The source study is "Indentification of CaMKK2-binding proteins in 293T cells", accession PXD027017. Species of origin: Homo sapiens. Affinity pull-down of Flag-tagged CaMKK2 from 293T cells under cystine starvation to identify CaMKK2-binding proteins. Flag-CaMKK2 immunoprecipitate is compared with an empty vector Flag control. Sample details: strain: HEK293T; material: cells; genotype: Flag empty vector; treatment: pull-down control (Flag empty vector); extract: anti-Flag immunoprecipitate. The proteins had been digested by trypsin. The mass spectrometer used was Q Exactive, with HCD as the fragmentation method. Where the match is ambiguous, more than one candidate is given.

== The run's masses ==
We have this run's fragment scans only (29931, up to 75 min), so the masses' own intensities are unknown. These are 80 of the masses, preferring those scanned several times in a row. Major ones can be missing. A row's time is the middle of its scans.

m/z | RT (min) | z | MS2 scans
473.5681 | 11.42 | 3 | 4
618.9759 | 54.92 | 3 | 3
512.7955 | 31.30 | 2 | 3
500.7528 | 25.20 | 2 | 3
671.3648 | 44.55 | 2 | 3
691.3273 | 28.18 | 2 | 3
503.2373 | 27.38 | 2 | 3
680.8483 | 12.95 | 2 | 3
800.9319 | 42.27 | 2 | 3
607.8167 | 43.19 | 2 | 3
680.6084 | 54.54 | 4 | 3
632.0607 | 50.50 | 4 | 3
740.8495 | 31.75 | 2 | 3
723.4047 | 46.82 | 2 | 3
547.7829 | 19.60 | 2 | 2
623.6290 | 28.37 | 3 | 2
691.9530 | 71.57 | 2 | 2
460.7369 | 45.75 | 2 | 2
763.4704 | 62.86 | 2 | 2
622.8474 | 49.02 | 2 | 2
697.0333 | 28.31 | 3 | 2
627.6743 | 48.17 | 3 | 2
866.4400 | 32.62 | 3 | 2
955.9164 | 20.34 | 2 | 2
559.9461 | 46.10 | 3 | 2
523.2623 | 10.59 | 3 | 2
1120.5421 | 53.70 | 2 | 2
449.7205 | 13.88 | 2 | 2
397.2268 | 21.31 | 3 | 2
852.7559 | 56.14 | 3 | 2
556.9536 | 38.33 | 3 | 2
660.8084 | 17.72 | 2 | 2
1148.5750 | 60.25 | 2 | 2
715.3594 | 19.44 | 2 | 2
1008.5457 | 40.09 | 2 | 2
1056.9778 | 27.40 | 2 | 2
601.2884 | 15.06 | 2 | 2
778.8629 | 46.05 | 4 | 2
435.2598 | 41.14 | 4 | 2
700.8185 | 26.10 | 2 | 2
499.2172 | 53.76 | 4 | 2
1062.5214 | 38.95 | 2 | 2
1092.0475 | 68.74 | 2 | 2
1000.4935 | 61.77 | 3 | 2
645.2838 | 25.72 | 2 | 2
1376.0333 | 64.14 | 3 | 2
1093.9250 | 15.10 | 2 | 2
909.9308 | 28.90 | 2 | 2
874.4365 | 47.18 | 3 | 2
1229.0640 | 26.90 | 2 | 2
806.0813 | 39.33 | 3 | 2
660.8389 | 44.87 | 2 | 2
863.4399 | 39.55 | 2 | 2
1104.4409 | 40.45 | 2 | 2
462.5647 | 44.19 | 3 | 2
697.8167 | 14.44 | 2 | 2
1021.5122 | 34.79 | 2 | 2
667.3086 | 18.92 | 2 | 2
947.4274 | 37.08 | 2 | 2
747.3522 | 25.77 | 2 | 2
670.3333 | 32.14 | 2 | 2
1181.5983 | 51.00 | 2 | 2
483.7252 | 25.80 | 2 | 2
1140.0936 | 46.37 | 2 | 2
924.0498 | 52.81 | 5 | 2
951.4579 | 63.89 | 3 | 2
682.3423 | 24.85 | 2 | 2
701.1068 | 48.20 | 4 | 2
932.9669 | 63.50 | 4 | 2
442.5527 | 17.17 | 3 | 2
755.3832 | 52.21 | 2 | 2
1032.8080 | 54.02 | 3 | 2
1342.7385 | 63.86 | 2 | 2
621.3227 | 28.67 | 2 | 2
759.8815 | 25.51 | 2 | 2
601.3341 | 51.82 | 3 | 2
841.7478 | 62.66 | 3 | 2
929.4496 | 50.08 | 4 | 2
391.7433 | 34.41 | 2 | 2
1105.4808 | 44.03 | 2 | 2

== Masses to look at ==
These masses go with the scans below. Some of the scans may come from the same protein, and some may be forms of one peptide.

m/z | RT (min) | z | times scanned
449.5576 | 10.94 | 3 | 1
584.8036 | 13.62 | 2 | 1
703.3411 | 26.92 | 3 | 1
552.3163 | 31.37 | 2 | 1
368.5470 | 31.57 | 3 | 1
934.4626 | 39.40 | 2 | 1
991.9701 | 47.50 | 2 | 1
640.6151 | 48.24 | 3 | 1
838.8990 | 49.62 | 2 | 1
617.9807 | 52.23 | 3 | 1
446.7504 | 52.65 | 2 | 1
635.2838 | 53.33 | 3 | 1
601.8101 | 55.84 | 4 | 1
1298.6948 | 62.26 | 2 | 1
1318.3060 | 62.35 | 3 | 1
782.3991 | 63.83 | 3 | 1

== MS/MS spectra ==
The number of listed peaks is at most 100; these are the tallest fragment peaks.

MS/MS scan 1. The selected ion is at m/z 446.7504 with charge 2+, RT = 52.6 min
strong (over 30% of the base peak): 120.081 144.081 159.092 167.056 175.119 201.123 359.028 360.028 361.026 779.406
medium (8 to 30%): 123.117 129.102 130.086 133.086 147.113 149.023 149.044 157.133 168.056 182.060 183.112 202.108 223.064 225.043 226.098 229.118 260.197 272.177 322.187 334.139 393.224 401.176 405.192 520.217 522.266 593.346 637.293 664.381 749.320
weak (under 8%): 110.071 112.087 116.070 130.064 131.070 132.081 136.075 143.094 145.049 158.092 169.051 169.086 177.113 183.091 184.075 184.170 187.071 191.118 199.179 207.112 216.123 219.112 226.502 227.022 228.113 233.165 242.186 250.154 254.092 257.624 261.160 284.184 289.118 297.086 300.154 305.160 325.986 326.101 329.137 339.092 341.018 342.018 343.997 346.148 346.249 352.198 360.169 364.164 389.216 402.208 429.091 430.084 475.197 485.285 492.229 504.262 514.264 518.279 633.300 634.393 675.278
Annotation:
  147.113 y1
  260.197 y2
  593.346 y4
  664.381 y5
  779.406 y6
  229.118 b2
  300.154 b3
  633.300 b5
  129.102 y1-H2O
  130.086 y1-NH3
  242.186 y2-H2O
  201.123 a2
  334.139 int. DAF
  405.192 int. AFW
  518.279 int. AFWL
  520.217 int. DAFW
  120.081 imm. F
  159.092 imm. W
Putative IDs:
- LDAFWLK | 0.98
Protein: Bridge-like lipid transfer protein family member 3A (BLTP3A, Q6BDS2)

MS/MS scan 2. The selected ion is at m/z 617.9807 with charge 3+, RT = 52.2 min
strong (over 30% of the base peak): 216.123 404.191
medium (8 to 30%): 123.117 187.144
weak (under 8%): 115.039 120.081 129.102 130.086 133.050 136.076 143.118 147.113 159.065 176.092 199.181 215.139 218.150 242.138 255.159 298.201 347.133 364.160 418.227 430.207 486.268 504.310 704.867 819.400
Annotation:
  147.113 y1
  218.150 y2
  704.867 y11^2+
  819.400 y13^2+
  215.139 b2
  430.207 b7^2+
  129.102 y1-H2O
  130.086 y1-NH3
  187.144 a2
  136.076 imm. Y
Putative IDs:
- TLNDMRQEYEQLIAK | 0.90
Protein: Keratin, type I cytoskeletal 9 (KRT9, P35527) (or a close relative), a common contaminant

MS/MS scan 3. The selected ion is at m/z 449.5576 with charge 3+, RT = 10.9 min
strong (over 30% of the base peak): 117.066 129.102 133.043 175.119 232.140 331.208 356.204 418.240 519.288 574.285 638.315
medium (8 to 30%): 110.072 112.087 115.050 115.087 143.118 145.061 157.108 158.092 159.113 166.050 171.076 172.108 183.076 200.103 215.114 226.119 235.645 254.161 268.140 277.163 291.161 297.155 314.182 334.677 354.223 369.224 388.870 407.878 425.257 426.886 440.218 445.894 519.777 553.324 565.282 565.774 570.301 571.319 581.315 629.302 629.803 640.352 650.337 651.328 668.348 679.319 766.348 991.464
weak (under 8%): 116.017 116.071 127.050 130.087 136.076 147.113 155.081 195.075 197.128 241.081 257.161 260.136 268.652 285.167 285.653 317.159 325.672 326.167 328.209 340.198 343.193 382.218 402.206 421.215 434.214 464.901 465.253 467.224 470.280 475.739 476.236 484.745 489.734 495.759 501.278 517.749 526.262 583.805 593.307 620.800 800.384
Annotation:
  175.119 y1
  232.140 y2
  331.208 y3
  418.240 y4
  519.288 y5
  679.319 y6
  766.348 y7
  991.464 y9
  574.285 y10^2+
  638.315 y11^2+
  200.103 b2
  356.204 b3
  581.315 b5
  291.161 b5^2+
  668.348 b6
  334.677 b6^2+
  157.108 y1-H2O
  158.092 y1-NH3
  215.114 y2-NH3
  314.182 y3-NH3
  501.278 y5-H2O
  565.282 y10-H2O^2+
  565.774 y10-NH3^2+
  629.803 y11-NH3^2+
  183.076 b2-NH3
  650.337 b6-H2O
  325.672 b6-H2O^2+
  326.167 b6-NH3^2+
  172.108 a2
  328.209 a3
  553.324 a5
  640.352 a6
  226.119 int. PQ
  254.161 int. RP
  285.167 int. QR
  382.218 int. QRP
  112.087 imm. R-NH3
  133.043 imm. C(cam)
Putative IDs:
- AQRPQSC(cam)TSVGR | 0.99
Protein: G2 and S phase-expressed protein 1 (GTSE1, Q9NYZ3)

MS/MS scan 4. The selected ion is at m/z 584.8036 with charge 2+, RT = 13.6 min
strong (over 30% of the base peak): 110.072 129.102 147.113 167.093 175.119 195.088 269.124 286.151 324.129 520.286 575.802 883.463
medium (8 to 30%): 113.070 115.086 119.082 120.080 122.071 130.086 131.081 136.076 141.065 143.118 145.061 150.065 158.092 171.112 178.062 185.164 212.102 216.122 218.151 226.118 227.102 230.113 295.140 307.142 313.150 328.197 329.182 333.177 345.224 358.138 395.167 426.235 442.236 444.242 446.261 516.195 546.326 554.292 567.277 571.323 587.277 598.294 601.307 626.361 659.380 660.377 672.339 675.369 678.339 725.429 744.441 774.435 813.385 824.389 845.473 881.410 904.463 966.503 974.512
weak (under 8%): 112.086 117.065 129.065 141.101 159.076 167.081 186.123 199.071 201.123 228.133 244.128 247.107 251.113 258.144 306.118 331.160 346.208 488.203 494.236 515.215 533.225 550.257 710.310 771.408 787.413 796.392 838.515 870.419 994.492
Annotation:
  147.113 y1
  218.151 y2
  346.208 y3
  546.326 y5
  675.369 y6
  774.435 y7
  845.473 y8
  974.512 y9
  195.088 b2
  324.129 b3
  395.167 b4
  494.236 b5
  710.310 b7
  129.102 y1-H2O
  130.086 y1-NH3
  201.123 y2-NH3
  328.197 y3-H2O
  329.182 y3-NH3
  306.118 b3-H2O
  167.093 a2
  575.802 prec-H2O^2+
  110.072 imm. H
Putative IDs:
- GHEAVESLQAK | 0.99
Protein: Bridge-like lipid transfer protein family member 3A (BLTP3A, Q6BDS2)

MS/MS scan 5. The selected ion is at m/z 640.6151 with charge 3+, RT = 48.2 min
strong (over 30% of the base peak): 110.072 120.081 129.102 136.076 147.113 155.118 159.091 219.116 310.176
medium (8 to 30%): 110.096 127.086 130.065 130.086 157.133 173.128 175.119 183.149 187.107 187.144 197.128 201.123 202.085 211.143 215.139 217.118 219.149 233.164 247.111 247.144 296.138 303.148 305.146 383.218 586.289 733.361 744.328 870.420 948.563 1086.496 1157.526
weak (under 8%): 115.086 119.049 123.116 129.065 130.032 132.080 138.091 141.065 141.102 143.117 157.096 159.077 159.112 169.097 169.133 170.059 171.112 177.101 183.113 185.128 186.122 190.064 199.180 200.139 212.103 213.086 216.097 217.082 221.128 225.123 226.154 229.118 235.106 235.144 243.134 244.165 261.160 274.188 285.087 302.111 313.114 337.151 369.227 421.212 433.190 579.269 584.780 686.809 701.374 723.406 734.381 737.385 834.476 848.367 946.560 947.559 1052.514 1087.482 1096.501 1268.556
Annotation:
  147.113 y1
  310.176 y2
  586.289 y4
  733.361 y5
  870.420 y6
  1086.496 y8
  1157.526 y9
  579.269 y9^2+
  686.809 y11^2+
  744.328 y12^2+
  247.111 b2
  433.190 b3
  129.102 y1-H2O
  130.086 y1-NH3
  421.212 y3-H2O
  1268.556 y10-NH3
  183.113 b2-CH4SO
  219.116 a2
  141.065 int. AS-H2O
  159.077 int. AS
  216.097 int. SQ
  217.082 int. SE
  110.072 imm. H
  120.081 imm. F
  136.076 imm. Y
  159.091 imm. W
Putative IDs:
- M(ox)VWDSQASEHFFEYK | 0.99
Protein: Chitinase domain-containing protein 1 (CHID1, Q9BWS9)

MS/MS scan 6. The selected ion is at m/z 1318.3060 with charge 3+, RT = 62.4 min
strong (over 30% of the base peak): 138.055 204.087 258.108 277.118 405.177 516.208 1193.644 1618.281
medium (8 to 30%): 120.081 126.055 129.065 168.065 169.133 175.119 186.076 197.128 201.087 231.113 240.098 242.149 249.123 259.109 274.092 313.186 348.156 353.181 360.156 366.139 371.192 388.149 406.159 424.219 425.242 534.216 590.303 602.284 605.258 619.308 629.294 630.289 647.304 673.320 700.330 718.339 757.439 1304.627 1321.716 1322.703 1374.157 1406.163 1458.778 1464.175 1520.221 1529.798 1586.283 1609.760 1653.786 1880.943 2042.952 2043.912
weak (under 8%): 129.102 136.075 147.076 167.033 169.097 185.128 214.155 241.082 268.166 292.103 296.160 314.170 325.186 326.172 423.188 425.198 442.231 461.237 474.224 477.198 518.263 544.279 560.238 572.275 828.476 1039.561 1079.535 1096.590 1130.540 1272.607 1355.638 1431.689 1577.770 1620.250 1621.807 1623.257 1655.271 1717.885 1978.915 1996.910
Annotation:
  175.119 y1
  757.439 y6
  828.476 y7
  1039.561 y9
  1096.590 y10
  1193.644 y11
  1321.716 y12
  1458.778 y13
  1529.798 y14
  1717.885 y16
  1880.943 y17
  1130.540 y20^2+
  1406.163 y25^2+
  1520.221 y27^2+
  1618.281 y29^2+
  1653.786 y30^2+
  277.118 b2
  406.159 b3
  534.216 b4
  647.304 b5
  718.339 b6
  1978.915 y18-NH3
  1374.157 y25-CH4SO^2+
  1586.283 y29-CH4SO^2+
  1609.760 y29-NH3^2+
  1621.807 y30-CH4SO^2+
  259.109 b2-H2O
  388.149 b3-H2O
  516.208 b4-H2O
  629.294 b5-H2O
  630.289 b5-NH3
  700.330 b6-H2O
  249.123 a2
  619.308 a5
  169.097 int. AP
  169.133 int. PV-CO
  185.128 int. LA
  197.128 int. PV
  214.155 int. QL-CO
  240.098 int. EQ-H2O
  242.149 int. QL
  258.108 int. EQ
  268.166 int. APV
  313.186 int. QLA
  353.181 int. EQL-H2O
  371.192 int. EQL
  405.177 int. FEQ
  423.188 int. YSTA
  425.242 int. PVLD
  442.231 int. EQLA
  518.263 int. FEQL
  120.081 imm. F
  136.075 imm. Y
Putative IDs:
- EFEQLAPVLDGFSLM(ox)TYDYSTAHQPGPNAPLSWVR | 0.99
Protein: Chitinase domain-containing protein 1 (CHID1, Q9BWS9)

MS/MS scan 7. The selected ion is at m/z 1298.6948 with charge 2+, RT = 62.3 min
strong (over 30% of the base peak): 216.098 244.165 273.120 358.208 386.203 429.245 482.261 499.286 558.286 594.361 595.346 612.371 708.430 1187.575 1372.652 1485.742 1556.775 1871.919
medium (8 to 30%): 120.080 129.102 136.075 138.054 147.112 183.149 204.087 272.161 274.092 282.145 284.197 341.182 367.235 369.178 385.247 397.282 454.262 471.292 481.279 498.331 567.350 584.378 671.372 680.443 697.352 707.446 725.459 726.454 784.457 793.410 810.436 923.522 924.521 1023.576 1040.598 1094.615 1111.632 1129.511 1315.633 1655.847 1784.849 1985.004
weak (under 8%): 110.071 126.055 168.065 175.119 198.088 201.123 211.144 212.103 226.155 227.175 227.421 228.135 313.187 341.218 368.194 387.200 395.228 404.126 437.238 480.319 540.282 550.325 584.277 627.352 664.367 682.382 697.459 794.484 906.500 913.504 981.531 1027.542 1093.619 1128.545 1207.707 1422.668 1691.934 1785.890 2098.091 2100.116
Annotation:
  147.112 y1
  244.165 y2
  358.208 y3
  429.245 y4
  558.286 y5
  671.372 y6
  784.457 y7
  913.504 y8
  1027.542 y9
  1187.575 y10
  1315.633 y11
  1372.652 y12
  1485.742 y13
  1556.775 y14
  1655.847 y15
  1871.919 y17
  1985.004 y18
  2098.091 y19
  216.098 b2
  273.120 b3
  386.203 b4
  499.286 b5
  612.371 b6
  725.459 b7
  1040.598 b10
  1111.632 b11
  129.102 y1-H2O
  226.155 y2-H2O
  341.182 y3-NH3
  540.282 y5-H2O
  198.088 b2-H2O
  368.194 b4-H2O
  369.178 b4-NH3
  481.279 b5-H2O
  482.261 b5-NH3
  594.361 b6-H2O
  595.346 b6-NH3
  707.446 b7-H2O
  708.430 b7-NH3
  794.484 b8-H2O
  923.522 b9-H2O
  1023.576 b10-NH3
  1093.619 b11-H2O
  1094.615 b11-NH3
  471.292 a5
  584.378 a6
  697.459 a7
  201.123 int. LS
  212.103 int. NP
  227.175 int. LL
  272.161 int. TGL
  284.197 int. GLL
  341.218 int. VALG
  385.247 int. TGLL
  397.282 int. GLLL
  404.126 int. C(cam)NE
  924.521 b9-H2O isotope
Putative IDs:
- NTGLLLLSEVALGQC(cam)NELLEANPK | 0.90
Protein: Poly [ADP-ribose] polymerase 2 (PARP2, Q9UGN5)

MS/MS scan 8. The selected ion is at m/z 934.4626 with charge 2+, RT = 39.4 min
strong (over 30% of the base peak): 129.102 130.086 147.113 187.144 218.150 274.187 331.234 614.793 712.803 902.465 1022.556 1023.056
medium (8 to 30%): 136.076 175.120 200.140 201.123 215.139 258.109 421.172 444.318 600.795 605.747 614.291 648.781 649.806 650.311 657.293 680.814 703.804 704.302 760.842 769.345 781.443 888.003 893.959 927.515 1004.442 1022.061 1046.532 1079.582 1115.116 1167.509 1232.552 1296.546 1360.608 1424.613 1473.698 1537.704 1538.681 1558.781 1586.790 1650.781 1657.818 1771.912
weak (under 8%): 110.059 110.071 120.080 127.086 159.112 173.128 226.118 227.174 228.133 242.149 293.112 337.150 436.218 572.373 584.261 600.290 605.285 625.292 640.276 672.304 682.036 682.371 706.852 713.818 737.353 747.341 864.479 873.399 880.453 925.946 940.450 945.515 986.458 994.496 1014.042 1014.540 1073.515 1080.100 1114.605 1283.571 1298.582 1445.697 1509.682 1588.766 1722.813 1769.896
Compared with scan 2, the neutral mass is about 15.99 Da heavier. Recurring here: scan 2's b2, y1 and y2.
Annotation:
  147.113 y1
  218.150 y2
  331.234 y3
  444.318 y4
  572.373 y5
  864.479 y7
  215.139 b2
  747.341 b6
  1004.442 b8
  1167.509 b9
  584.261 b9^2+
  1296.546 b10
  648.781 b10^2+
  1424.613 b11
  712.803 b11^2+
  1537.704 b12
  769.345 b12^2+
  1650.781 b13
  129.102 y1-H2O
  130.086 y1-NH3
  200.140 y2-H2O
  201.123 y2-NH3
  940.450 b8-CH4SO
  1232.552 b10-CH4SO
  640.276 b10-NH3^2+
  1360.608 b11-CH4SO
  703.804 b11-H2O^2+
  704.302 b11-NH3^2+
  1473.698 b12-CH4SO
  760.842 b12-NH3^2+
  1586.790 b13-CH4SO
  1657.818 b14-CH4SO
  187.144 a2
  902.465 prec-CH4SO^2+
  925.946 prec-NH3^2+
  421.172 int. QEY
  136.076 imm. Y
Putative IDs:
- TLNDM(ox)RQEYEQLIAK | 0.99
Protein: Keratin, type I cytoskeletal 9 (KRT9, P35527) (or a close relative), a common contaminant

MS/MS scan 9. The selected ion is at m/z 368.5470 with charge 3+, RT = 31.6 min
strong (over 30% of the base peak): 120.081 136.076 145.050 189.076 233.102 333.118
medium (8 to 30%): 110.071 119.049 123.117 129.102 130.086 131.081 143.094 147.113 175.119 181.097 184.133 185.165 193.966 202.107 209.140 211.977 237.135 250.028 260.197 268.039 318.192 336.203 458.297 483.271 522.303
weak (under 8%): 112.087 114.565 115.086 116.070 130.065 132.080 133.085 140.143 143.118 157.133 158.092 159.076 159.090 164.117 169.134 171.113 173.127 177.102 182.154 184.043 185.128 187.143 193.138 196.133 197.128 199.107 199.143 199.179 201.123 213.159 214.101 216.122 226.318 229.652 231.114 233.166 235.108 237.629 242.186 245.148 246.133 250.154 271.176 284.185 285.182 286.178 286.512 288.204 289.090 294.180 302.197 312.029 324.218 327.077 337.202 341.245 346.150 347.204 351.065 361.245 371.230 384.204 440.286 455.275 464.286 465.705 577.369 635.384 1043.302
Annotation:
  147.113 y1
  260.197 y2
  361.245 y3
  458.297 y4
  229.652 y4^2+
  237.135 b2
  336.203 b3
  483.271 b4
  129.102 y1-H2O
  130.086 y1-NH3
  242.186 y2-H2O
  440.286 y4-H2O
  318.192 b3-H2O
  209.140 a2
  455.275 a4
  110.071 imm. H
  120.081 imm. F
  136.076 imm. Y
Putative IDs:
- HVVFYPTLK | 0.99
Protein: Chitinase domain-containing protein 1 (CHID1, Q9BWS9)

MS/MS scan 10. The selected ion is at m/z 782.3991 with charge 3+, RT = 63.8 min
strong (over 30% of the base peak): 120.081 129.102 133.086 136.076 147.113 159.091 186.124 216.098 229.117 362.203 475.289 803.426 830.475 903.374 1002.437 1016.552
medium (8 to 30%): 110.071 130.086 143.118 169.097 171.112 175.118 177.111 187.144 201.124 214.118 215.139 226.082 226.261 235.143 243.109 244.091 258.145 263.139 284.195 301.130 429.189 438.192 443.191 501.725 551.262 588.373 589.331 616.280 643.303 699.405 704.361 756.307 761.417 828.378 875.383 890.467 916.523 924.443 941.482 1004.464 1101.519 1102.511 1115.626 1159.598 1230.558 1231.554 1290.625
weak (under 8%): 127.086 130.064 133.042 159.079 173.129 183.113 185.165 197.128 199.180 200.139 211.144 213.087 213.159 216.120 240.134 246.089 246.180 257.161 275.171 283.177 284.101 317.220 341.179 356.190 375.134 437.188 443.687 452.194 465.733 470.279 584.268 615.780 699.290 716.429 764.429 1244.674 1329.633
Annotation:
  147.113 y1
  275.171 y2
  362.203 y3
  475.289 y4
  588.373 y5
  716.429 y6
  830.475 y7
  1016.552 y8
  1115.626 y9
  1244.674 y10
  243.109 b2
  437.188 b3
  584.268 b4
  699.290 b5
  756.307 b6
  903.374 b7
  452.194 b7^2+
  1002.437 b8
  501.725 b8^2+
  1101.519 b9
  551.262 b9^2+
  1230.558 b10
  615.780 b10^2+
  1329.633 b11
  129.102 y1-H2O
  130.086 y1-NH3
  257.161 y2-H2O
  258.145 y2-NH3
  699.405 y6-NH3
  226.082 b2-NH3
  443.191 b7-H2O^2+
  875.383 a7
  173.129 int. LS-CO
  183.113 int. LS-H2O
  201.124 int. LS
  216.098 int. SQ
  229.117 int. VE
  301.130 int. WN
  429.189 int. WNQ
  110.071 imm. H
  120.081 imm. F
  159.091 imm. W
  616.280 b10^2+ isotope
  1231.554 b10 isotope
Putative IDs:
- NQH(cam)FDGFVVEVWNQLLSQK | 0.90
Protein: Chitinase domain-containing protein 1 (CHID1, Q9BWS9)

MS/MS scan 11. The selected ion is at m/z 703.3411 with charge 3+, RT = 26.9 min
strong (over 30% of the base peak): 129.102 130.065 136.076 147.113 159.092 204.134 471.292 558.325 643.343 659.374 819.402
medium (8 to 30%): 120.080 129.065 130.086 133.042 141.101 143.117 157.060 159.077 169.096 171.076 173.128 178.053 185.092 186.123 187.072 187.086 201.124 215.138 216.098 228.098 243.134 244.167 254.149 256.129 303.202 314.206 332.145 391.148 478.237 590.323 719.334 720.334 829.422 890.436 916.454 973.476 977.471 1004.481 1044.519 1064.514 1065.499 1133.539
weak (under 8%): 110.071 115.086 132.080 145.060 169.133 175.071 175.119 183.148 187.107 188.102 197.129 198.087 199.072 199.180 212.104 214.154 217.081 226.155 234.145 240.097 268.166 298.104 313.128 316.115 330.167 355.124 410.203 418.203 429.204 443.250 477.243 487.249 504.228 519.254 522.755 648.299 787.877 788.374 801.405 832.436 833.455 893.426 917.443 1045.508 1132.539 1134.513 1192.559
Annotation:
  147.113 y1
  204.134 y2
  303.202 y3
  471.292 y5
  558.325 y6
  659.374 y7
  819.402 y8
  410.203 y8^2+
  890.436 y9
  977.471 y10
  1064.514 y11
  1192.559 y13
  643.343 b7
  829.422 b8
  916.454 b9
  973.476 b10
  487.249 b10^2+
  1044.519 b11
  522.755 b11^2+
  129.102 y1-H2O
  130.086 y1-NH3
  186.123 y2-H2O
  187.107 y2-NH3
  801.405 y8-H2O
  187.086 b4-NH3^2+
  429.204 b5-H2O
  478.237 b10-H2O^2+
  129.065 int. GA
  141.101 int. PA-CO
  145.060 int. SG
  157.060 int. SS-H2O
  159.077 int. AS
  169.096 int. PA
  169.133 int. PV-CO
  175.071 int. SS
  185.092 int. SP
  197.129 int. PV
  198.087 int. SGA-H2O
  216.098 int. SGA
  254.149 int. GPV
  256.129 int. SPA
  268.166 int. PAV
  133.042 imm. C(cam)
  159.092 imm. W
Putative IDs:
- KSSSGPVWSGASSAC(cam)TSPAVGK | 0.99
Protein: G2 and S phase-expressed protein 1 (GTSE1, Q9NYZ3)

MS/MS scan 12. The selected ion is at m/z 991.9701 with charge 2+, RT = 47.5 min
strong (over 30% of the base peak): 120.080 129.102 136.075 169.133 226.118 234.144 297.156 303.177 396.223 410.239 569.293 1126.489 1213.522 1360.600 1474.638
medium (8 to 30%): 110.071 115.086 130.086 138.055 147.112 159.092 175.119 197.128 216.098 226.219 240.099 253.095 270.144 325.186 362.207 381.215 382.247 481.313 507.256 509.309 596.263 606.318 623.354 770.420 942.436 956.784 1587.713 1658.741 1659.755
Annotation:
  147.112 y1
  234.144 y2
  381.215 y3
  569.293 y5
  1126.489 y10
  1213.522 y11
  1360.600 y12
  1474.638 y13
  1587.713 y14
  1658.741 y15
  942.436 y17^2+
  197.128 b2
  325.186 b3
  396.223 b4
  509.309 b5
  623.354 b6
  770.420 b7
  129.102 y1-H2O
  130.086 y1-NH3
  606.318 b6-NH3
  169.133 a2
  481.313 a5
  226.118 int. PQ
  297.156 int. PQA
  410.239 int. PQAL
  120.080 imm. F
  1659.755 y15 isotope
Putative IDs:
- VPQALNFSPEESDSTFSK | 0.99
Protein: G2 and S phase-expressed protein 1 (GTSE1, Q9NYZ3)

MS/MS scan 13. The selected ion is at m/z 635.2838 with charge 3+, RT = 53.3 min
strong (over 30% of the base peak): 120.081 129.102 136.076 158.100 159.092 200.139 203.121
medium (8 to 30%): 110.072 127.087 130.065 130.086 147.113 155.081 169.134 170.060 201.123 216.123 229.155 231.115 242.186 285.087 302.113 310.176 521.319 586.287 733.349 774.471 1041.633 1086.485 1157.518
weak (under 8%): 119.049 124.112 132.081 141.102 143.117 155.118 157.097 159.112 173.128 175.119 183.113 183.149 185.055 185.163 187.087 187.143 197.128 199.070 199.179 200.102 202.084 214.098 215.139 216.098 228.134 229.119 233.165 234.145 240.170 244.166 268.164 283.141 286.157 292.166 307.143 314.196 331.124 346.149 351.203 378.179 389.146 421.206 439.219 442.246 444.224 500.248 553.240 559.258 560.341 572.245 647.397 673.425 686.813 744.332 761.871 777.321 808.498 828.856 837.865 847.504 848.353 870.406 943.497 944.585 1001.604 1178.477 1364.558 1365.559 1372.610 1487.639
Relative to scan 5, the neutral mass is about 15.99 Da lighter. Recurring here: that scan's y2, y4, y5, y6, y8, y9, y11^2+ and y12^2+. Shifted by that mass: that scan's b2 to 231.115.
Annotation:
  147.113 y1
  310.176 y2
  439.219 y3
  586.287 y4
  733.349 y5
  870.406 y6
  1086.485 y8
  1157.518 y9
  1372.610 y11
  686.813 y11^2+
  1487.639 y12
  744.332 y12^2+
  231.115 b2
  129.102 y1-H2O
  130.086 y1-NH3
  292.166 y2-H2O
  421.206 y3-H2O
  828.856 y13-NH3^2+
  203.121 a2
  200.102 int. QA
  216.098 int. SQ
  302.113 int. WD
  331.124 int. DSQ
  389.146 int. WDS
  110.072 imm. H
  120.081 imm. F
  136.076 imm. Y
  159.092 imm. W
Putative IDs:
- MVWDSQASEHFFEYK | 0.99
Protein: Chitinase domain-containing protein 1 (CHID1, Q9BWS9)

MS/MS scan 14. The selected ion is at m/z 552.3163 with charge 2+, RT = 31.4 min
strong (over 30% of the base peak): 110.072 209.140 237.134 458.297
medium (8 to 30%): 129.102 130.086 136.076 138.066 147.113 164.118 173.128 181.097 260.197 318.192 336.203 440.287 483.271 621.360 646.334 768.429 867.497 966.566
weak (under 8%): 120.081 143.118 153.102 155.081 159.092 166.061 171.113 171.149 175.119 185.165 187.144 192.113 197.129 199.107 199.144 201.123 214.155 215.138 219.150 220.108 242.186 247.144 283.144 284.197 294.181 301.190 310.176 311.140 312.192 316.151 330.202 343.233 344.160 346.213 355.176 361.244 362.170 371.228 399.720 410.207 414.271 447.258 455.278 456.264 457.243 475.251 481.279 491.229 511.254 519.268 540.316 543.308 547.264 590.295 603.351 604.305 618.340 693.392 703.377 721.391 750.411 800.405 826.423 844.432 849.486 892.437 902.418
Same neutral mass as scan 9, in a different charge state and at about the same time. The peaks in common include scan 9's b2, b3, b4, y1, y2, y3 and y4.
Annotation:
  147.113 y1
  260.197 y2
  361.244 y3
  458.297 y4
  621.360 y5
  768.429 y6
  867.497 y7
  966.566 y8
  237.134 b2
  336.203 b3
  483.271 b4
  646.334 b5
  844.432 b7
  129.102 y1-H2O
  130.086 y1-NH3
  242.186 y2-H2O
  343.233 y3-H2O
  440.287 y4-H2O
  603.351 y5-H2O
  750.411 y6-H2O
  849.486 y7-H2O
  318.192 b3-H2O
  826.423 b7-H2O
  209.140 a2
  455.278 a4
  618.340 a5
  543.308 prec-H2O^2+
  171.113 int. PT-CO
  171.149 int. VV-CO
  181.097 int. PT-H2O
  187.144 int. TL-CO
  197.129 int. TL-H2O
  199.107 int. PT
  199.144 int. VV
  215.138 int. TL
  219.150 int. VF-CO
  247.144 int. VF
  283.144 int. FY-CO
  294.181 int. PTL-H2O
  311.140 int. FY
  312.192 int. PTL
  344.160 int. YPT-H2O
  346.213 int. VVF
  362.170 int. YPT
  410.207 int. VFY
  475.251 int. YPTL
  110.072 imm. H
  120.081 imm. F
  136.076 imm. Y
Putative IDs:
- HVVFYPTLK | 0.99
Protein: Chitinase domain-containing protein 1 (CHID1, Q9BWS9)

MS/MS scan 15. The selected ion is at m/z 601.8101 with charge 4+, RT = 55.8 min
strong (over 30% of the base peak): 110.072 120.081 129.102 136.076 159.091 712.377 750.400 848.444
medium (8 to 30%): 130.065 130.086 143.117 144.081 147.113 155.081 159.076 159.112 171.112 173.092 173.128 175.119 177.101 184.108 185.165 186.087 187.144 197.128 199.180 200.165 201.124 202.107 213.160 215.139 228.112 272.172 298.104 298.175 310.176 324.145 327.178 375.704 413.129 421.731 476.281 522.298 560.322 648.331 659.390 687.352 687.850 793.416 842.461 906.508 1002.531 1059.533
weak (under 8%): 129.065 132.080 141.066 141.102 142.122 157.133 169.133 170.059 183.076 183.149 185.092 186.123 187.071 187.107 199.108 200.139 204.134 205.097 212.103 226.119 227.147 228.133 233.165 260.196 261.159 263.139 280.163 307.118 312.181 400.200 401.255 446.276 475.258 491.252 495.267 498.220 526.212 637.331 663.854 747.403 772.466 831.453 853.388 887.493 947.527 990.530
Annotation:
  175.119 y1
  522.298 y4
  637.331 y5
  793.416 y7
  906.508 y8
  663.854 y11^2+
  712.377 y12^2+
  475.258 y12^3+
  324.145 b2
  853.388 b7
  491.252 b8^2+
  110.072 imm. H
  120.081 imm. F
  159.091 imm. W
Putative IDs:
- WHEETGLKPPWHLGVDSLFR | 0.90
Protein: Bridge-like lipid transfer protein family member 3A (BLTP3A, Q6BDS2)

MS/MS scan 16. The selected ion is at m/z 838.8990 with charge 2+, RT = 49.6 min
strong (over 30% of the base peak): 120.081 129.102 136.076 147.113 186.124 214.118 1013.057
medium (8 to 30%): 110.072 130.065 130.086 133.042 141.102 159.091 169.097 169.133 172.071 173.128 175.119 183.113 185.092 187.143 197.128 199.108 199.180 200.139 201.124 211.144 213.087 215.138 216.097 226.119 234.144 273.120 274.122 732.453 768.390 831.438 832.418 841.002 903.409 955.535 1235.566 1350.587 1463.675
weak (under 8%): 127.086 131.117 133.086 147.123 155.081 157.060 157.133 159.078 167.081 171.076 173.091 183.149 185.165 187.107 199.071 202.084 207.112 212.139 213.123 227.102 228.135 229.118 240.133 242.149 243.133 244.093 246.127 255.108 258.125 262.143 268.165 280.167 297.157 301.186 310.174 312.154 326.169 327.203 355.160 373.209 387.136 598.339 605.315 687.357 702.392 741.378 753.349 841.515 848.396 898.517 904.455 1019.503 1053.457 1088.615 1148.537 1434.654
Annotation:
  147.113 y1
  234.144 y2
  605.315 y5
  904.455 y7
  1019.503 y8
  1148.537 y9
  1235.566 y10
  1350.587 y11
  1463.675 y12
  214.118 b2
  327.203 b3
  129.102 y1-H2O
  130.086 y1-NH3
  310.174 b3-NH3
  186.124 a2
Putative IDs:
- NVLDSEDE(cam)IEELSK | 0.50
- NVLDSED(cam)EIEELSK | 0.10
These differ only in where the modification sits.
Protein: Chitinase domain-containing protein 1 (CHID1, Q9BWS9), if the peptide is right

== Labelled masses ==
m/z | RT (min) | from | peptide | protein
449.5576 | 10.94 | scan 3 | AQRPQSC(cam)TSVGR | GTSE1
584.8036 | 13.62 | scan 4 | GHEAVESLQAK | BLTP3A
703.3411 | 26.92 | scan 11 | KSSSGPVWSGASSAC(cam)TSPAVGK | GTSE1
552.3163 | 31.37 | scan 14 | HVVFYPTLK | CHID1
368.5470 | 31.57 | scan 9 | HVVFYPTLK | CHID1
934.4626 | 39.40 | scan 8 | TLNDM(ox)RQEYEQLIAK | KRT9 (or a close relative), a contaminant
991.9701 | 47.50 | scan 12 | VPQALNFSPEESDSTFSK | GTSE1
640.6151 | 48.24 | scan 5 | M(ox)VWDSQASEHFFEYK | CHID1
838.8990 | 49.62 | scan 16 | NVLDSEDE(cam)IEELSK (uncertain) | CHID1, if the peptide is right
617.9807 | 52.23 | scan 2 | TLNDMRQEYEQLIAK | KRT9 (or a close relative), a contaminant
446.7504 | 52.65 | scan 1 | LDAFWLK | BLTP3A
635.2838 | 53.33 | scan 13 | MVWDSQASEHFFEYK | CHID1
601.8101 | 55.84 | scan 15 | WHEETGLKPPWHLGVDSLFR | BLTP3A
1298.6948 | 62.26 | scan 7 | NTGLLLLSEVALGQC(cam)NELLEANPK | PARP2
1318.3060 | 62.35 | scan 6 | EFEQLAPVLDGFSLM(ox)TYDYSTAHQPGPNAPLSWVR | CHID1
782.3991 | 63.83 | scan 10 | NQH(cam)FDGFVVEVWNQLLSQK | CHID1

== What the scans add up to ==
- Scans 1, 4 and 15: 3 peptides of Bridge-like lipid transfer protein family member 3A (BLTP3A, Q6BDS2). These scans cover residues 408-427, 583-589 and 968-978 of its 1440 residues.
- Scans 3, 11 and 12: 3 peptides of G2 and S phase-expressed protein 1 (GTSE1, Q9NYZ3). These scans cover residues 329-350, 491-502 and 604-621 of its 739 residues.
- Scans 5, 6, 9, 10, 13 and 14: 4 peptides of Chitinase domain-containing protein 1 (CHID1, Q9BWS9). These scans cover residues 183-201, 245-279, 332-346 and 353-361 of its 393 residues. Scan 16 may belong here too.